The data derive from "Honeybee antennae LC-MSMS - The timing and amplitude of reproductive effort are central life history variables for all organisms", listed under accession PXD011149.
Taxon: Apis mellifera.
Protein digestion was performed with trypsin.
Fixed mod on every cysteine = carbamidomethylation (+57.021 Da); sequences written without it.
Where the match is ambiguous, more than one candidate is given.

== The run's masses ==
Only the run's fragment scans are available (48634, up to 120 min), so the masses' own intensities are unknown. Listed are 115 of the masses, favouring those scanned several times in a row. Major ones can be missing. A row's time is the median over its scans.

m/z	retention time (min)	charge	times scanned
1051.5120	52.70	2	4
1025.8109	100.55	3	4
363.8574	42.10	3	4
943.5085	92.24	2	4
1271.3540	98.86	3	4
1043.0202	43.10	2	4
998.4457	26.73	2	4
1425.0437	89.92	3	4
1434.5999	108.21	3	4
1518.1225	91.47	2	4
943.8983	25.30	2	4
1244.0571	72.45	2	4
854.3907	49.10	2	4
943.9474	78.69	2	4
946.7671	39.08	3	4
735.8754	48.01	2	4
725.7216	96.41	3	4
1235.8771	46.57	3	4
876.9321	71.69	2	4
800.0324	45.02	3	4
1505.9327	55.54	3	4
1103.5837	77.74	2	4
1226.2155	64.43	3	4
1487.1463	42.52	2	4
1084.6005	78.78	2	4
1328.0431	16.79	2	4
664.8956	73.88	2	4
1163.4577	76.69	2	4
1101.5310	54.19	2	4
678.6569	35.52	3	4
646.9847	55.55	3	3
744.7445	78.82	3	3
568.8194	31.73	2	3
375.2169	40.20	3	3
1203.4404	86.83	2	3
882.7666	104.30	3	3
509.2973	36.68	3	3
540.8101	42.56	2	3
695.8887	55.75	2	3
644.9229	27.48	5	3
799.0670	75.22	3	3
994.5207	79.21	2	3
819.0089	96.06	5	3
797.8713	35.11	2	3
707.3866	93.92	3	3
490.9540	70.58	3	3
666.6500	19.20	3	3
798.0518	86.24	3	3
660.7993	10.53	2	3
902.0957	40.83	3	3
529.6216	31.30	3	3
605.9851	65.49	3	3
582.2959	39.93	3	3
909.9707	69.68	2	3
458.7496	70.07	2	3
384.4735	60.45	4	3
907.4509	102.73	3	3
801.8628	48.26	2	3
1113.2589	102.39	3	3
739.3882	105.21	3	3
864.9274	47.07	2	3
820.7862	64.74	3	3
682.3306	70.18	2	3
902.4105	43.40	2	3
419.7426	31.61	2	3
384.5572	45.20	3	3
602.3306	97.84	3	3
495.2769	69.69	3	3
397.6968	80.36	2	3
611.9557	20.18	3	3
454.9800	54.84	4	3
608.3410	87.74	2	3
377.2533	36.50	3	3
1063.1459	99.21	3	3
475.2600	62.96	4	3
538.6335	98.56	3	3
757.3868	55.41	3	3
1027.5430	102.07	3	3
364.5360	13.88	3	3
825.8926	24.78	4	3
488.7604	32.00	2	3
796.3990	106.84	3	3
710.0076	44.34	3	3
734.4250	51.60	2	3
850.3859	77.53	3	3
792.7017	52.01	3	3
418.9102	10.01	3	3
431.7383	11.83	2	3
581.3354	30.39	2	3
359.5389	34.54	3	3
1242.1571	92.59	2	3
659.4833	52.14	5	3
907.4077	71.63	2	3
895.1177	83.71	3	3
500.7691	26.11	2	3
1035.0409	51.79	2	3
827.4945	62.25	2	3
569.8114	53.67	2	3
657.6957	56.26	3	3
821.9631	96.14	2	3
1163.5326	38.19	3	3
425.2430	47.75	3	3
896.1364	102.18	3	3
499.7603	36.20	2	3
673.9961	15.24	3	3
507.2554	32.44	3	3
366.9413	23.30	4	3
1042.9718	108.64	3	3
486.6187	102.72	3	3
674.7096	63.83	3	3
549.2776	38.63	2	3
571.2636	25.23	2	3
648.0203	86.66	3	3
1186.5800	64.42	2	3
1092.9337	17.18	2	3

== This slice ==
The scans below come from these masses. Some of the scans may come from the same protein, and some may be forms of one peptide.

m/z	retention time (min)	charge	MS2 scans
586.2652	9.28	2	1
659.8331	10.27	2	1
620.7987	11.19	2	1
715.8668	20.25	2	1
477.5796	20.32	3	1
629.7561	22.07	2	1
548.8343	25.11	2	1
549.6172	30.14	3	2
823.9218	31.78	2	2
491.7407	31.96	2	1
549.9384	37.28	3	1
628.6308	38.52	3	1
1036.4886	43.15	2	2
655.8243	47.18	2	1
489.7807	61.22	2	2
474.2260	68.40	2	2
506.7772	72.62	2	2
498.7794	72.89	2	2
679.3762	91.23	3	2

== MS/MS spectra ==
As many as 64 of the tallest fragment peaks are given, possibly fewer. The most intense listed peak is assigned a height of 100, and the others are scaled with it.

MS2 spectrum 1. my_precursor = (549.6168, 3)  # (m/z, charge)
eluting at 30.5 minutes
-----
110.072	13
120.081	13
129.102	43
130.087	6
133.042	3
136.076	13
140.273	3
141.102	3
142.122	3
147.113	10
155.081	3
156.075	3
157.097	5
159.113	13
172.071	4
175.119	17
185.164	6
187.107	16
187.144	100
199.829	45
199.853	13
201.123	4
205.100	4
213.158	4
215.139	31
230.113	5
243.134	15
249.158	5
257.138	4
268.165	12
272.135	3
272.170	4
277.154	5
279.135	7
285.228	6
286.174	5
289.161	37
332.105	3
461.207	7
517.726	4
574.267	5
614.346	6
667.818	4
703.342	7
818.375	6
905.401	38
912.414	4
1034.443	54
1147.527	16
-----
Sequence: TIVSVIESDNKGDNR
Estimated confidence: high
Ions assigned: 187.144 a2; 1034.443 y9; 905.401 y8; 289.161 y2; 215.139 b2; 175.119 y1; 187.107 int VS; 1147.527 y10; 243.134 int IE; 159.113 int VS-28; 268.165 int VSV-18; 461.207 y4; 703.342 y6; 185.164 int IV-28; 818.375 y7; 574.267 y10^2+; 286.174 int VSV; 517.726 y9^2+; 213.158 int IV; 272.135 y2-17; 332.105 int ESD

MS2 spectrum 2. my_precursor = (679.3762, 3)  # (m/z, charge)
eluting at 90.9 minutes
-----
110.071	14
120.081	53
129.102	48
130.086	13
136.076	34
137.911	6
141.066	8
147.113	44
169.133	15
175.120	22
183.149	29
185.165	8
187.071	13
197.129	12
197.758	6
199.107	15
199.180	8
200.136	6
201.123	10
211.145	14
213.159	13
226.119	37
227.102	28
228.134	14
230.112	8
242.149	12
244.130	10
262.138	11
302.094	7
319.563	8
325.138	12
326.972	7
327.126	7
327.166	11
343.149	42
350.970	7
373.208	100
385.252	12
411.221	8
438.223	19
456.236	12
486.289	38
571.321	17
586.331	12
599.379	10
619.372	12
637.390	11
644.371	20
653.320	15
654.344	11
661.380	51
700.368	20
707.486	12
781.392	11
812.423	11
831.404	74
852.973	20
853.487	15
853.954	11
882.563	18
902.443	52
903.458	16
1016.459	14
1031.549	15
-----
Sequence: GELPQTPICTLNILLPEK
Estimated confidence: fairly high
Ions assigned: 373.208 y3; 129.102 y1-18; 147.113 y1; 486.289 y4; 130.086 y1-17; 187.071 b2; 599.379 y5

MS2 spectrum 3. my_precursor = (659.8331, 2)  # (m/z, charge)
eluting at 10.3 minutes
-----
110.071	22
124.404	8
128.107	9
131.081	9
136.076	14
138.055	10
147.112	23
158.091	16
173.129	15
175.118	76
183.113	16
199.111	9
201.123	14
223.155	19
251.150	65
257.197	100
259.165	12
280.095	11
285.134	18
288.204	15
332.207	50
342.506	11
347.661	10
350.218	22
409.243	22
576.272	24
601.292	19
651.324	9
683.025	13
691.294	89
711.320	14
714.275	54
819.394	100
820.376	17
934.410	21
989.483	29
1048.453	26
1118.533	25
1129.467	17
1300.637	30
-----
Sequence: VTEGIKDAESGGR
Estimated confidence: high
Ions assigned: 819.394 y8; 691.294 y7; 175.118 y1; 989.483 y10; 1118.533 y11; 576.272 y6; 601.292 y12-18^2+; 183.113 b2-18; 158.091 y1-17; 173.129 a2; 201.123 b2; 651.324 precursor-17^2+

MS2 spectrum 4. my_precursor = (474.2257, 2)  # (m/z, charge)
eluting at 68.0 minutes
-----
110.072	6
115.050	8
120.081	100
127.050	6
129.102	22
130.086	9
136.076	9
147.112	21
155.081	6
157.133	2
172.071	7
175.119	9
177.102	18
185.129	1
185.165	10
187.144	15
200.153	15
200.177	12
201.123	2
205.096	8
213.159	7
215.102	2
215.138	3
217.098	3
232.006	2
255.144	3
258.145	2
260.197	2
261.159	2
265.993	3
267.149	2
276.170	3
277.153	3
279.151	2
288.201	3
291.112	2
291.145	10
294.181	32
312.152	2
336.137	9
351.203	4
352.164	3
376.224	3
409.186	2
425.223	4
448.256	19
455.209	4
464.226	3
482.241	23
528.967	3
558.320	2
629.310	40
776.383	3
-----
Sequence: GGGFFGMFK
Estimated confidence: high
Ions assigned: 120.081 Imm-F; 629.310 y5; 294.181 y2; 482.241 y4; 129.102 y1-18; 147.112 y1; 177.102 int GF-28; 336.137 int FGM; 130.086 y1-17; 115.050 b2; 205.096 int GF; 172.071 b3; 425.223 y3; 276.170 y2-18; 277.153 y2-17; 776.383 y6; 352.164 int GFF; 409.186 int GGFF

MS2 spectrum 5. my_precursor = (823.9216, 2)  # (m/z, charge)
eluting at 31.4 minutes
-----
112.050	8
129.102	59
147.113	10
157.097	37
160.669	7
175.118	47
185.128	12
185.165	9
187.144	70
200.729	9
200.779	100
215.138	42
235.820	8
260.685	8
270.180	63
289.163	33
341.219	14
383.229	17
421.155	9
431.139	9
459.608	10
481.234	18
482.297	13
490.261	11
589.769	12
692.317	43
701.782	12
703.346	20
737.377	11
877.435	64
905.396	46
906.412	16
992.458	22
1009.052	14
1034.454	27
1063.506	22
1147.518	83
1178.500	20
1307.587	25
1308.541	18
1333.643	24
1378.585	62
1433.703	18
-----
The same neutral mass as scan 1, at another charge. Recurring here: that scan's b2, y1, y2, y6, y8, y9 and y10.
Sequence: TIVSVIESDNKGDNR
Estimated confidence: high
Ions assigned: 1147.518 y10; 187.144 a2; 175.118 y1; 905.396 y8; 215.138 b2; 289.163 y2; 1034.454 y9; 1333.643 y12; 703.346 y6; 383.229 b4-18; 482.297 b5-18

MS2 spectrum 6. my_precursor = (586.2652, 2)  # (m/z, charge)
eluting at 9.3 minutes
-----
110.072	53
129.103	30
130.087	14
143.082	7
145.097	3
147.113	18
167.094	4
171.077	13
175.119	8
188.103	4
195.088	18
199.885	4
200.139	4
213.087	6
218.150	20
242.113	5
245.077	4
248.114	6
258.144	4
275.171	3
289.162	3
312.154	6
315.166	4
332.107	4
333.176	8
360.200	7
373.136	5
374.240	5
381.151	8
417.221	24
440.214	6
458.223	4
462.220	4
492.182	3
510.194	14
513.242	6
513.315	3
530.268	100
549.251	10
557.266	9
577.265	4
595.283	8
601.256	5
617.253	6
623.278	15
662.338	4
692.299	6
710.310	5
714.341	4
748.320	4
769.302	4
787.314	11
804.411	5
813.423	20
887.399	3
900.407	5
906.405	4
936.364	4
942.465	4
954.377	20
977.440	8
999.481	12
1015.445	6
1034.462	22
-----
Sequence: HGADEISEDAK
Estimated confidence: high
Ions assigned: 110.072 Imm-H; 129.103 y1-18; 1034.462 y10; 218.150 y2; 954.377 b9; 147.113 y1; 195.088 b2; 623.278 b6; 510.194 b5; 130.087 y1-17; 549.251 y5; 333.176 y3; 595.283 a6; 381.151 b4; 977.440 y9; 692.299 b7-18; 248.114 b3-18; 710.310 b7; 373.136 int GADE; 245.077 int DE; 315.166 y3-18; 167.094 a2; 332.107 int SED; 662.338 y6; 936.364 b9-18; 577.265 precursor-18^2+; 200.139 y2-18; 906.405 y8; 462.220 y4; 492.182 b5-18

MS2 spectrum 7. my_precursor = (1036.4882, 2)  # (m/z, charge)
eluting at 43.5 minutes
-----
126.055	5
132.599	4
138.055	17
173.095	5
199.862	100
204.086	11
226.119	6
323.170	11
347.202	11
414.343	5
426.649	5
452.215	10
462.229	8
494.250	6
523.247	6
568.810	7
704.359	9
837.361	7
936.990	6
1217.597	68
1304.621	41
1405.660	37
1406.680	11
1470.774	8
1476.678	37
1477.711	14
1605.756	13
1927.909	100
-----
Sequence: SGPPQEATSPSSEILEDATR
Estimated confidence: fairly high
Ions assigned: 1927.909 y18; 1217.597 y11; 1304.621 y12; 1405.660 y13; 1605.756 y15; 347.202 y3; 323.170 int PPQ; 452.215 int PPQE; 704.359 y6; 462.229 y4; 837.361 b9-18; 523.247 int PPQEA; 226.119 int PQ

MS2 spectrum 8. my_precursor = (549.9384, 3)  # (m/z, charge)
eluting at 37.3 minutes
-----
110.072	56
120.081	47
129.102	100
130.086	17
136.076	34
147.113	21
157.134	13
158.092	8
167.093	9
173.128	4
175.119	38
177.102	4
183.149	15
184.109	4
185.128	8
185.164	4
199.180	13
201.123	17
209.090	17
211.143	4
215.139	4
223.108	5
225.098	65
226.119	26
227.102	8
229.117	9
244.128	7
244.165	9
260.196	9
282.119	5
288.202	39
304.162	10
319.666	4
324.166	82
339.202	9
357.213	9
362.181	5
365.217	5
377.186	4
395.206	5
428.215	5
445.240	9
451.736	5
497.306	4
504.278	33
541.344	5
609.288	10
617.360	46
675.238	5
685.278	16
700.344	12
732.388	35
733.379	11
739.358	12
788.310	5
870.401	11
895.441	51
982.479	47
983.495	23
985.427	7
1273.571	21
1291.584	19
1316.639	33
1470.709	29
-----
Sequence: DKLN[+0.9840]GHSYDISEIR
Estimated confidence: fairly high
Ions assigned: 225.098 int HS; 110.072 Imm-H; 895.441 y7; 982.479 y8; 617.360 y5; 288.202 y2; 175.119 y1; 732.388 y6; 136.076 Imm-Y; 504.278 y4; 226.119 b2-18; 1273.571 y11-18; 1291.584 y11; 201.123 int IS; 339.202 b3-18; 357.213 b3; 229.117 int LN[+0.9840]; 158.092 y1-17; 227.102 b2-17; 244.128 b2; 282.119 int GHS; 173.128 int IS-28

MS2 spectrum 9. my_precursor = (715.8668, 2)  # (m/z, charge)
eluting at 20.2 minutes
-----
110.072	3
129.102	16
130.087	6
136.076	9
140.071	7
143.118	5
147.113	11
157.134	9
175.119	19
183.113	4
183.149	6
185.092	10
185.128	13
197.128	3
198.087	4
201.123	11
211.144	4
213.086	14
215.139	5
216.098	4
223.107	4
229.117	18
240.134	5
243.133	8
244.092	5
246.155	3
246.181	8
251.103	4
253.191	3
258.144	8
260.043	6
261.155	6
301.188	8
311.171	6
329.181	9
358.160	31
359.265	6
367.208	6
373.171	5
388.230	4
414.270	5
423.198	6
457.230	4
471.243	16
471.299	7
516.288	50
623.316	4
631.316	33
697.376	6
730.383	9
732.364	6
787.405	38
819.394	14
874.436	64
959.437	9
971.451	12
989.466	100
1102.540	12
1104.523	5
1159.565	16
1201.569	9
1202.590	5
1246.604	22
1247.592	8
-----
Sequence: IASGIDSGVDGAAAAR
Estimated confidence: high
Ions assigned: 989.466 y11; 874.436 y10; 516.288 y6; 787.405 y9; 631.316 y7; 1246.604 y14; 175.119 y1; 229.117 int ID; 1159.565 y13; 185.128 b2; 1102.540 y12; 971.451 y11-18; 201.123 int ID-28; 329.181 b4; 157.134 a2; 730.383 y8; 258.144 int SGI; 301.188 a4; 311.171 b4-18; 373.171 int SGID; 240.134 int SGI-18; 244.092 int DGA; 388.230 y4; 198.087 int ASG-18; 216.098 int ASG; 246.155 y2

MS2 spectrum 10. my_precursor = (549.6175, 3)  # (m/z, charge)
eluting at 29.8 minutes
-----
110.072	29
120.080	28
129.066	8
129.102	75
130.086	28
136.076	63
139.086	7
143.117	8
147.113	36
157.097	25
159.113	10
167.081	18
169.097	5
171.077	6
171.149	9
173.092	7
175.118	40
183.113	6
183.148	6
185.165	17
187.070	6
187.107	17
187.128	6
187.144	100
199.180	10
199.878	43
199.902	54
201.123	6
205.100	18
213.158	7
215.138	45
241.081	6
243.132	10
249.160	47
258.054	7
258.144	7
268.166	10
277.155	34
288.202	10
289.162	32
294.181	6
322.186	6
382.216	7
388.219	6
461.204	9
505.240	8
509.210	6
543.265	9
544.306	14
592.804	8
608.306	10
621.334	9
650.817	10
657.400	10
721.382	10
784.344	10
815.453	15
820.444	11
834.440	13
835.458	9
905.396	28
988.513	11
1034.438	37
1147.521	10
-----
The same neutral mass as scan 5, in a different charge state, but 2 min earlier. Recurring here: scan 5's b2, y1, y2, y8, y9 and y10.
Sequence: TIVSVIESDNKGDNR
Estimated confidence: high
Ions assigned: 187.144 a2; 215.138 b2; 175.118 y1; 1034.438 y9; 289.162 y2; 905.396 y8; 1147.521 y10; 461.204 y4; 509.210 y9-17^2+

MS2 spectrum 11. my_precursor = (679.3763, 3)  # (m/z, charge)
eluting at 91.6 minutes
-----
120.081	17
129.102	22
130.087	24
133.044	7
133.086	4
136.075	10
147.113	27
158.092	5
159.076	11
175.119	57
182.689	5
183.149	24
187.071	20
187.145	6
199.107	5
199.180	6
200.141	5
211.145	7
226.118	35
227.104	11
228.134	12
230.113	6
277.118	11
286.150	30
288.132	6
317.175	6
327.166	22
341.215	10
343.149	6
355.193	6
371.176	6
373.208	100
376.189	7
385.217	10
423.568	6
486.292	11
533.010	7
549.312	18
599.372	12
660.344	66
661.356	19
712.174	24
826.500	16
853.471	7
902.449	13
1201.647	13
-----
Same precursor as scan 2. Shared peaks include scan 2's b2, y1, y3, y4 and y5.
Sequence: GELPQTPICTLNILLPEK
Estimated confidence: fairly high
Ions assigned: 373.208 y3; 147.113 y1; 130.087 y1-17; 129.102 y1-18; 327.166 int PQT; 187.071 b2; 826.500 y7; 599.372 y5; 486.292 y4; 159.076 a2; 341.215 int LNI; 133.044 Imm-C(cam); 355.193 y3-18; 371.176 int PIC

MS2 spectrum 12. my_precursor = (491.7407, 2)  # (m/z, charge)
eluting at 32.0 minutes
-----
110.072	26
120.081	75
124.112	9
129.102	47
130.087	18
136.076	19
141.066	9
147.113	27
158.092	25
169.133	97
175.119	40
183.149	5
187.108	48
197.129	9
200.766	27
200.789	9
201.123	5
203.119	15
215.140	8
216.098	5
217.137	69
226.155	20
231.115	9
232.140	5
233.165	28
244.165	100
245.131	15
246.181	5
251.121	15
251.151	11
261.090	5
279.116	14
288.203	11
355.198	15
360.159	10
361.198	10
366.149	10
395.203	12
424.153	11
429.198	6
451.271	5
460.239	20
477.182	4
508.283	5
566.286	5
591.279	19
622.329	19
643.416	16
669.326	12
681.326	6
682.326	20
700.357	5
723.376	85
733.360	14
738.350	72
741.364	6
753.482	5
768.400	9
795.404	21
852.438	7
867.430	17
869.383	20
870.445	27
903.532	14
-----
Sequence: IMFMSEPK
Estimated confidence: high
Ions assigned: 244.165 y2; 120.081 Imm-F; 738.350 y6; 217.137 a2; 129.102 y1-18; 147.113 y1; 460.239 y4; 226.155 y2-18; 869.383 y7; 591.279 y5; 130.087 y1-17; 355.198 y3-18; 245.131 b2; 366.149 int FMS
Further peaks fit a co-eluting peptide: IFTNLYGR [z=2] - 175.119 y1; 232.140 y2; 395.203 y3; 508.283 y4; 622.329 y5; 723.376 y6; 870.445 y7

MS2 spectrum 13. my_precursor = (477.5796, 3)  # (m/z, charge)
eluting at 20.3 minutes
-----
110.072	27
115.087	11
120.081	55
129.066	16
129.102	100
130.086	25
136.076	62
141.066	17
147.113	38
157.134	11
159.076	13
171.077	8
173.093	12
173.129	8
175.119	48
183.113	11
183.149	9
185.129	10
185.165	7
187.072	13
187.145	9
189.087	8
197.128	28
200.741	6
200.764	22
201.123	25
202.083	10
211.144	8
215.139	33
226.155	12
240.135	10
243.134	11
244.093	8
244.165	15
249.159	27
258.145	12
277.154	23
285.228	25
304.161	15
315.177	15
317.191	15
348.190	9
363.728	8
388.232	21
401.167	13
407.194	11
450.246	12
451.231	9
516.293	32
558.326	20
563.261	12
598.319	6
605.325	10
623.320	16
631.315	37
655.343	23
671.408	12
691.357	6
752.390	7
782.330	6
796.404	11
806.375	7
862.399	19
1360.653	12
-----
The same neutral mass as scan 9, in a different charge state and at about the same time. Shared peaks include that scan's b2, y1, y4, y6 and y7.
Sequence: IASGIDSGVDGAAAAR
Estimated confidence: fairly high
Ions assigned: 175.119 y1; 631.315 y7; 516.293 y6; 388.232 y4; 244.165 a3; 317.191 y3; 157.134 a2; 185.129 b2

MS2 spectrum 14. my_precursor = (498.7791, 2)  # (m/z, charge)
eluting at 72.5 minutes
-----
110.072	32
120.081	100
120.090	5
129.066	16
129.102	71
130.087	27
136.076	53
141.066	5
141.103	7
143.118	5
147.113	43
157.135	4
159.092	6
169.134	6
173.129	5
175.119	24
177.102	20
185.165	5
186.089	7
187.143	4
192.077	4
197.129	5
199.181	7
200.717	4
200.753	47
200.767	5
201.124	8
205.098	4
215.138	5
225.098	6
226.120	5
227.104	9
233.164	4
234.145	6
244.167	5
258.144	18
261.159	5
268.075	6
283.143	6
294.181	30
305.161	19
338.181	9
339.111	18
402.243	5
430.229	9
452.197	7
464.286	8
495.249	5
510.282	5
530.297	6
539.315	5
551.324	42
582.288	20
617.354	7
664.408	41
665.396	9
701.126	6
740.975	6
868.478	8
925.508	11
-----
Sequence: AGGFLSGLFK
Estimated confidence: high
Ions assigned: 120.081 Imm-F; 129.102 y1-18; 147.113 y1; 551.324 y5; 664.408 y6; 294.181 y2; 130.087 y1-17; 258.144 int LSG; 129.066 b2; 925.508 y9; 868.478 y8; 464.286 y4; 186.089 b3

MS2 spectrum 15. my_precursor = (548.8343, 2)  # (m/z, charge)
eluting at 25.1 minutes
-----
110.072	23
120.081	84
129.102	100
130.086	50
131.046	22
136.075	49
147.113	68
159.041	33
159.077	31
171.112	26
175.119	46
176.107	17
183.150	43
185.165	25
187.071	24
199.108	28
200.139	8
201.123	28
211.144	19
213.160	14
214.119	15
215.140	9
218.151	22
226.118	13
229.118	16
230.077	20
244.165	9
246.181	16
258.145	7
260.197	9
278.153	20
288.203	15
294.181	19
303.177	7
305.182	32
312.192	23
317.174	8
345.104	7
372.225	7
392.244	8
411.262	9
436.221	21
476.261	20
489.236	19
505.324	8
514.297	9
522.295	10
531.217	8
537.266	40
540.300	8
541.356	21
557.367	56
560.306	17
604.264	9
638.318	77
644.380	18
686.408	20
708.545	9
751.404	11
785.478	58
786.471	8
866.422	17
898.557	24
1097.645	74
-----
Sequence: TPIVEPTIVK
Estimated confidence: high
Ions assigned: 129.102 y1-18; 147.113 y1; 785.478 y7; 557.367 y5; 130.086 y1-17; 199.108 b2; 171.112 a2; 898.557 y8; 312.192 b3; 686.408 y6; 294.181 b3-18; 246.181 y2; 522.295 b5-18; 411.262 b4; 540.300 b5

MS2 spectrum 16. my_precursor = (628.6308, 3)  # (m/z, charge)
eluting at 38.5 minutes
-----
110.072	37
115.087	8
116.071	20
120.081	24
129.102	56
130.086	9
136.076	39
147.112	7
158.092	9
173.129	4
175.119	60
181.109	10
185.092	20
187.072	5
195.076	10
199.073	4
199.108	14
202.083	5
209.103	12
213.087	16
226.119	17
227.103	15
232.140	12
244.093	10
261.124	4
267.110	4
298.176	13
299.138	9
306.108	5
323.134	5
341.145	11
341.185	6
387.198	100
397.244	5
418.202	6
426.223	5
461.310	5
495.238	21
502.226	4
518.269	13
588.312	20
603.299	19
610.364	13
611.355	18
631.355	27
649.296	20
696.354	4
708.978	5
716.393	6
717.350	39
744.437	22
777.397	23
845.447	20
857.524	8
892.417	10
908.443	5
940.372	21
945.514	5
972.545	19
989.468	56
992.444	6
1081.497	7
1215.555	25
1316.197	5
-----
Sequence: HAADEASEEVKEAVGEGR
Estimated confidence: fairly high
Ions assigned: 175.119 y1; 717.350 y7; 110.072 Imm-H; 940.372 b9; 845.447 y8; 588.312 y6; 232.140 y2; 209.103 b2; 244.093 int GEG; 181.109 a2; 158.092 y1-17; 418.202 y4
Further peaks fit a co-eluting peptide: DPQYYPEPDKFDPDR [z=3] - 213.087 b2; 341.145 b3; 387.198 y3; 502.226 y4; 649.296 y5; 892.417 y7; 989.468 y8

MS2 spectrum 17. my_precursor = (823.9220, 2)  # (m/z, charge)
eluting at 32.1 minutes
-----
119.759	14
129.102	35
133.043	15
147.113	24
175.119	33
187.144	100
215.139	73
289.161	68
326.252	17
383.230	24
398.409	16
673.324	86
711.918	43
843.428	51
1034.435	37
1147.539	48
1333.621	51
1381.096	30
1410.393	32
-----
The same precursor as scan 5. Shared peaks include scan 5's b2, y1, y2, y9, y10 and y12.
Sequence: TIVSVIESDNKGDNR
Estimated confidence: fairly high
Ions assigned: 187.144 a2; 215.139 b2; 289.161 y2; 1333.621 y12; 1147.539 y10; 1034.435 y9; 175.119 y1; 383.230 b4-18

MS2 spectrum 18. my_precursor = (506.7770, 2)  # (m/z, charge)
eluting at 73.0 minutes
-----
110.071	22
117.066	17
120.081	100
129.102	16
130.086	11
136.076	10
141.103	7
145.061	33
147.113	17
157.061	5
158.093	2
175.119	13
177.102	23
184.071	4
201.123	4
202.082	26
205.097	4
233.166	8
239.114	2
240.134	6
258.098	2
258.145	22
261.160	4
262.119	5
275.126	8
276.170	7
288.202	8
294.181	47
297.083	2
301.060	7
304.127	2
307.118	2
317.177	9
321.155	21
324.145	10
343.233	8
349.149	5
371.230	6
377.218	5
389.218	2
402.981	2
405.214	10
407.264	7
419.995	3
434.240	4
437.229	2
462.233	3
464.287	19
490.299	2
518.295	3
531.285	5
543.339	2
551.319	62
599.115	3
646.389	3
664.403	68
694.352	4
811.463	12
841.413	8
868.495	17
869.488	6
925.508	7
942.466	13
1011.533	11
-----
Sequence: SGGFLSGLFK
Estimated confidence: medium
Alternative assignments: GSGFLSGLFK (very low)
More than one peptide fits the precursor and some of the fragments.
Ions assigned (best match): 120.081 Imm-F; 664.403 y6; 551.319 y5; 294.181 y2; 145.061 b2; 202.082 b3; 177.102 int GF-28; 258.145 int LSG; 321.155 a4; 464.287 y4; 117.066 a2; 868.495 y8; 147.113 y1; 129.102 y1-18; 811.463 y7; 130.086 y1-17; 405.214 int GFLS; 233.166 int FL-28; 925.508 y9; 407.264 y3; 276.170 y2-18; 240.134 int LSG-18; 371.230 int LSGL; 349.149 b4; 262.119 int GGF; 184.071 b3-18; 205.097 int GF; 261.160 int FL; 434.240 a5; 201.123 int LS; 462.233 b5; 646.389 y6-18

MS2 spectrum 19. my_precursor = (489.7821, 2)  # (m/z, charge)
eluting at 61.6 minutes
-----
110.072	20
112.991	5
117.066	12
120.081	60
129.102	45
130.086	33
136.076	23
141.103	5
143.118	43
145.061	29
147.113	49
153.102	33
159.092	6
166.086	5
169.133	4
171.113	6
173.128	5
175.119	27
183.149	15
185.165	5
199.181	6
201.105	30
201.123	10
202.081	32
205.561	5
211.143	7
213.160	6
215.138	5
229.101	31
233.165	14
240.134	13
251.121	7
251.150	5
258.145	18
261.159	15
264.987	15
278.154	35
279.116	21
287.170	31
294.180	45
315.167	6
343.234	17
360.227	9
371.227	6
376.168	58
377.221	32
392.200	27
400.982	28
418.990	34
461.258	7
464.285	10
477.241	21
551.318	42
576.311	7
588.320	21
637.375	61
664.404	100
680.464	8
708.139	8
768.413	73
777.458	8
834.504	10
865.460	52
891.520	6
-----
Sequence: SGGILSGIFK
Estimated confidence: fairly high
Ions assigned: 664.404 y6; 120.081 Imm-F; 147.113 y1; 294.180 y2; 129.102 y1-18; 551.318 y5; 130.086 y1-17; 202.081 b3; 287.170 a4; 145.061 b2; 258.145 int LSG; 240.134 int LSG-18; 117.066 a2; 464.285 y4; 834.504 y8; 891.520 y9; 371.227 int GILS; 315.167 b4

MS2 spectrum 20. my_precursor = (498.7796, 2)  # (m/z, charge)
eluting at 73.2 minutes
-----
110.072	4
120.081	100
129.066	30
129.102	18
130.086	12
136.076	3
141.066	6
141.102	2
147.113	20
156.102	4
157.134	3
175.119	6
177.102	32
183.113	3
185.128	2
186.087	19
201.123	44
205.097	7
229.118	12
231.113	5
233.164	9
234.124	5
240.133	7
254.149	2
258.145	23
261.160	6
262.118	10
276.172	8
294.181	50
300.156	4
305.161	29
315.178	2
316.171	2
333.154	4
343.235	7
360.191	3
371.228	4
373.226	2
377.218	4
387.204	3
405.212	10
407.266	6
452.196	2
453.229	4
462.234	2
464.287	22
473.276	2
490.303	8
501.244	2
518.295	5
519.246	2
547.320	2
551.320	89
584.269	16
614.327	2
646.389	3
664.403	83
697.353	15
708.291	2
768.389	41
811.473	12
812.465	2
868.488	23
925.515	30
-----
Same precursor as scan 14. Shared peaks include scan 14's b3, y1, y2, y4, y5, y6, y8 and y9.
Sequence: AGGFLSGLFK
Estimated confidence: high
Ions assigned: 120.081 Imm-F; 551.320 y5; 664.403 y6; 294.181 y2; 201.123 int LS; 177.102 int GF-28; 129.066 b2; 925.515 y9; 305.161 a4; 258.145 int LSG; 868.488 y8; 464.287 y4; 147.113 y1; 186.087 b3; 129.102 y1-18; 811.473 y7; 130.086 y1-17; 405.212 int GFLS; 262.118 int GGF; 233.164 int FL-28; 276.172 y2-18; 240.133 int LSG-18; 205.097 int GF; 407.266 y3; 261.160 int FL; 371.228 int LSGL; 333.154 b4; 183.113 int LS-18; 646.389 y6-18
Further peaks fit a co-eluting peptide: DIALMMFR [z=2] - 175.119 y1; 229.118 b2; 300.156 b3; 453.229 y3; 584.269 y4; 697.353 y5; 768.389 y6

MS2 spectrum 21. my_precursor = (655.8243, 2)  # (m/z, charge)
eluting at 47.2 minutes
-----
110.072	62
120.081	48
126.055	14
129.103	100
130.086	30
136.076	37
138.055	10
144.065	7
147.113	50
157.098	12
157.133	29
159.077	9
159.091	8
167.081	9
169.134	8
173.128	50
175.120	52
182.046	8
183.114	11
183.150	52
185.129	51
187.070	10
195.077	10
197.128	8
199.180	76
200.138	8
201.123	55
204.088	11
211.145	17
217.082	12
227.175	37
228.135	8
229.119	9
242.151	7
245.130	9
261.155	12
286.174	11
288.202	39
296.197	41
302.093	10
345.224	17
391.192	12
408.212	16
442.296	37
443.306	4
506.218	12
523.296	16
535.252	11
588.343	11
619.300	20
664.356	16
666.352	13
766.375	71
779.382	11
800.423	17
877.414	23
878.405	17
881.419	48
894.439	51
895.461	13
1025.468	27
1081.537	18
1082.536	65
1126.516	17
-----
Sequence: LATMQFLDESR
Estimated confidence: high
Ions assigned: 766.375 y6; 175.120 y1; 185.129 b2; 894.439 y7; 120.081 Imm-F; 157.133 a2; 1025.468 y8; 877.414 y7-17; 619.300 y5; 1126.516 y9; 506.218 y4; 391.192 y3; 286.174 b3

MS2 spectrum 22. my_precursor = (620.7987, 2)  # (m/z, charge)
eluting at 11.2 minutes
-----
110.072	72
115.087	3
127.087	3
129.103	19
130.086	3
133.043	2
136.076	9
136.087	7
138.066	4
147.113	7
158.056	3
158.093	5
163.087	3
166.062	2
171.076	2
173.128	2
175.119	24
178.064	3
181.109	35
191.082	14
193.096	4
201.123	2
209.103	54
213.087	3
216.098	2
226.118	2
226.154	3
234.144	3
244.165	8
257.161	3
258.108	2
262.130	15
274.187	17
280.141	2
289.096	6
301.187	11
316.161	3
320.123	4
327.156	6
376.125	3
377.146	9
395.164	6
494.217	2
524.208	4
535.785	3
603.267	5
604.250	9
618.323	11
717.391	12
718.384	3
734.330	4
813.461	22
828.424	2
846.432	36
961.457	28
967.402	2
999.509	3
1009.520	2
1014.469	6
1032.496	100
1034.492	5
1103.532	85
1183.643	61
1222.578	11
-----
Sequence: HAADEVSQEVR
Estimated confidence: high
Ions assigned: 1032.496 y9; 1103.532 y10; 110.072 Imm-H; 209.103 b2; 846.432 y7; 181.109 a2; 961.457 y8; 175.119 y1; 274.187 y2; 262.130 b3-18; 717.391 y6; 618.323 y5; 395.164 b4; 158.093 y1-17; 524.208 b5; 257.161 y2-17; 280.141 b3; 258.108 int QE; 216.098 int SQ; 828.424 y7-18

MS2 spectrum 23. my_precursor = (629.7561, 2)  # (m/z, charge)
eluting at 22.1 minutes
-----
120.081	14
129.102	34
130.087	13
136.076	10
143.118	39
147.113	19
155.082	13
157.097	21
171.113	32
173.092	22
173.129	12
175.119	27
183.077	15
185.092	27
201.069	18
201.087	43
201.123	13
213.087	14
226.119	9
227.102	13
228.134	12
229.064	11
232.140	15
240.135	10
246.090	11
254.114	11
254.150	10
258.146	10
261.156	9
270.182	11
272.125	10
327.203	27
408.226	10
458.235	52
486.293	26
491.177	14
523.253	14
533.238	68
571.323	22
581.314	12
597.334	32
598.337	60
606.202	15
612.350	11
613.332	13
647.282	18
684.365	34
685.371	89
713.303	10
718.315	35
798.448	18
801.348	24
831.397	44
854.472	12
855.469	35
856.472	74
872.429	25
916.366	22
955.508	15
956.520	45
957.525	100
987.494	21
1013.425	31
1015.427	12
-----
Sequence: MNPDYDDFNK
Estimated confidence: fairly high
Ions assigned: 129.102 y1-18; 1013.425 y8; 801.348 y6; 916.366 y7; 147.113 y1; 120.081 Imm-F; 523.253 y4; 130.087 y1-17; 246.090 b2; 229.064 b2-17; 408.226 y3; 136.076 Imm-Y; 261.156 y2

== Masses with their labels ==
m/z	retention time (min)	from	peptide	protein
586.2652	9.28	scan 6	HGADEISEDAK	Microtubule-associated protein futsch isoform X1 (A0A7M7L2Y3)
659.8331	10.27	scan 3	VTEGIKDAESGGR	Microtubule-associated protein futsch isoform X1 (A0A7M7L2Y3)
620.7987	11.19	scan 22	HAADEVSQEVR	Microtubule-associated protein futsch isoform X1 (A0A7M7L2Y3)
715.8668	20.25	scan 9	IASGIDSGVDGAAAAR	Microtubule-associated protein futsch isoform X1 (A0A7M7L2Y3)
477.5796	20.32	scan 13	IASGIDSGVDGAAAAR	Microtubule-associated protein futsch isoform X1 (A0A7M7L2Y3)
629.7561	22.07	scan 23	MNPDYDDFNK	Microtubule-associated protein futsch isoform X1 (A0A7M7L2Y3)
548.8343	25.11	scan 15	TPIVEPTIVK	Microtubule-associated protein futsch isoform X1 (A0A7M7L2Y3)
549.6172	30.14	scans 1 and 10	TIVSVIESDNKGDNR	Microtubule-associated protein futsch isoform X1 (A0A7M7L2Y3)
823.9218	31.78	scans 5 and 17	TIVSVIESDNKGDNR	Microtubule-associated protein futsch isoform X1 (A0A7M7L2Y3)
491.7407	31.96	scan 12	IMFMSEPK	Microtubule-associated protein futsch isoform X1 (A0A7M7L2Y3)
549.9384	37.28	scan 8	DKLN[+0.9840]GHSYDISEIR	Microtubule-associated protein futsch isoform X1 (A0A7M7L2Y3)
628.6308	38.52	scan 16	HAADEASEEVKEAVGEGR	Microtubule-associated protein futsch isoform X1 (A0A7M7L2Y3)
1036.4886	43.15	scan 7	SGPPQEATSPSSEILEDATR	Microtubule-associated protein futsch isoform X1 (A0A7M7L2Y3)
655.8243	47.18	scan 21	LATMQFLDESR	Microtubule-associated protein futsch isoform X1 (A0A7M7L2Y3)
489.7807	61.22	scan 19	SGGILSGIFK	Microtubule-associated protein futsch isoform X1 (A0A7M7L2Y3)
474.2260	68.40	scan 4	GGGFFGMFK	Microtubule-associated protein futsch isoform X1 (A0A7M7L2Y3)
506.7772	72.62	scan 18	SGGFLSGLFK (uncertain)	Microtubule-associated protein futsch isoform X1 (A0A7M7L2Y3), if the peptide is right
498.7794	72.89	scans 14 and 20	AGGFLSGLFK	Microtubule-associated protein futsch isoform X1 (A0A7M7L2Y3)
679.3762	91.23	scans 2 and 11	GELPQTPICTLNILLPEK	Microtubule-associated protein futsch isoform X1 (A0A7M7L2Y3)

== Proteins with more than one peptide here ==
- Scans 1, 2, 3, 4, 5, 6, 7, 8, 9, 10, 11, 12, 13, 14, 15, 16, 17, 19, 20, 21, 22 and 23: 16 peptides of Microtubule-associated protein futsch isoform X1 (LOC409051, A0A7M7L2Y3). These scans cover residues 1474-1481, 1485-1502, 1667-1676, 1851-1860, 1880-1894, 2013-2022, 2083-2093, 2133-2141, 2212-2225, 2394-2413, 2461-2478, 2602-2614, 2681-2691, 2825-2840, 2854-2863 and 2867-2877 of its 6124 residues. Scan 18 may belong here too.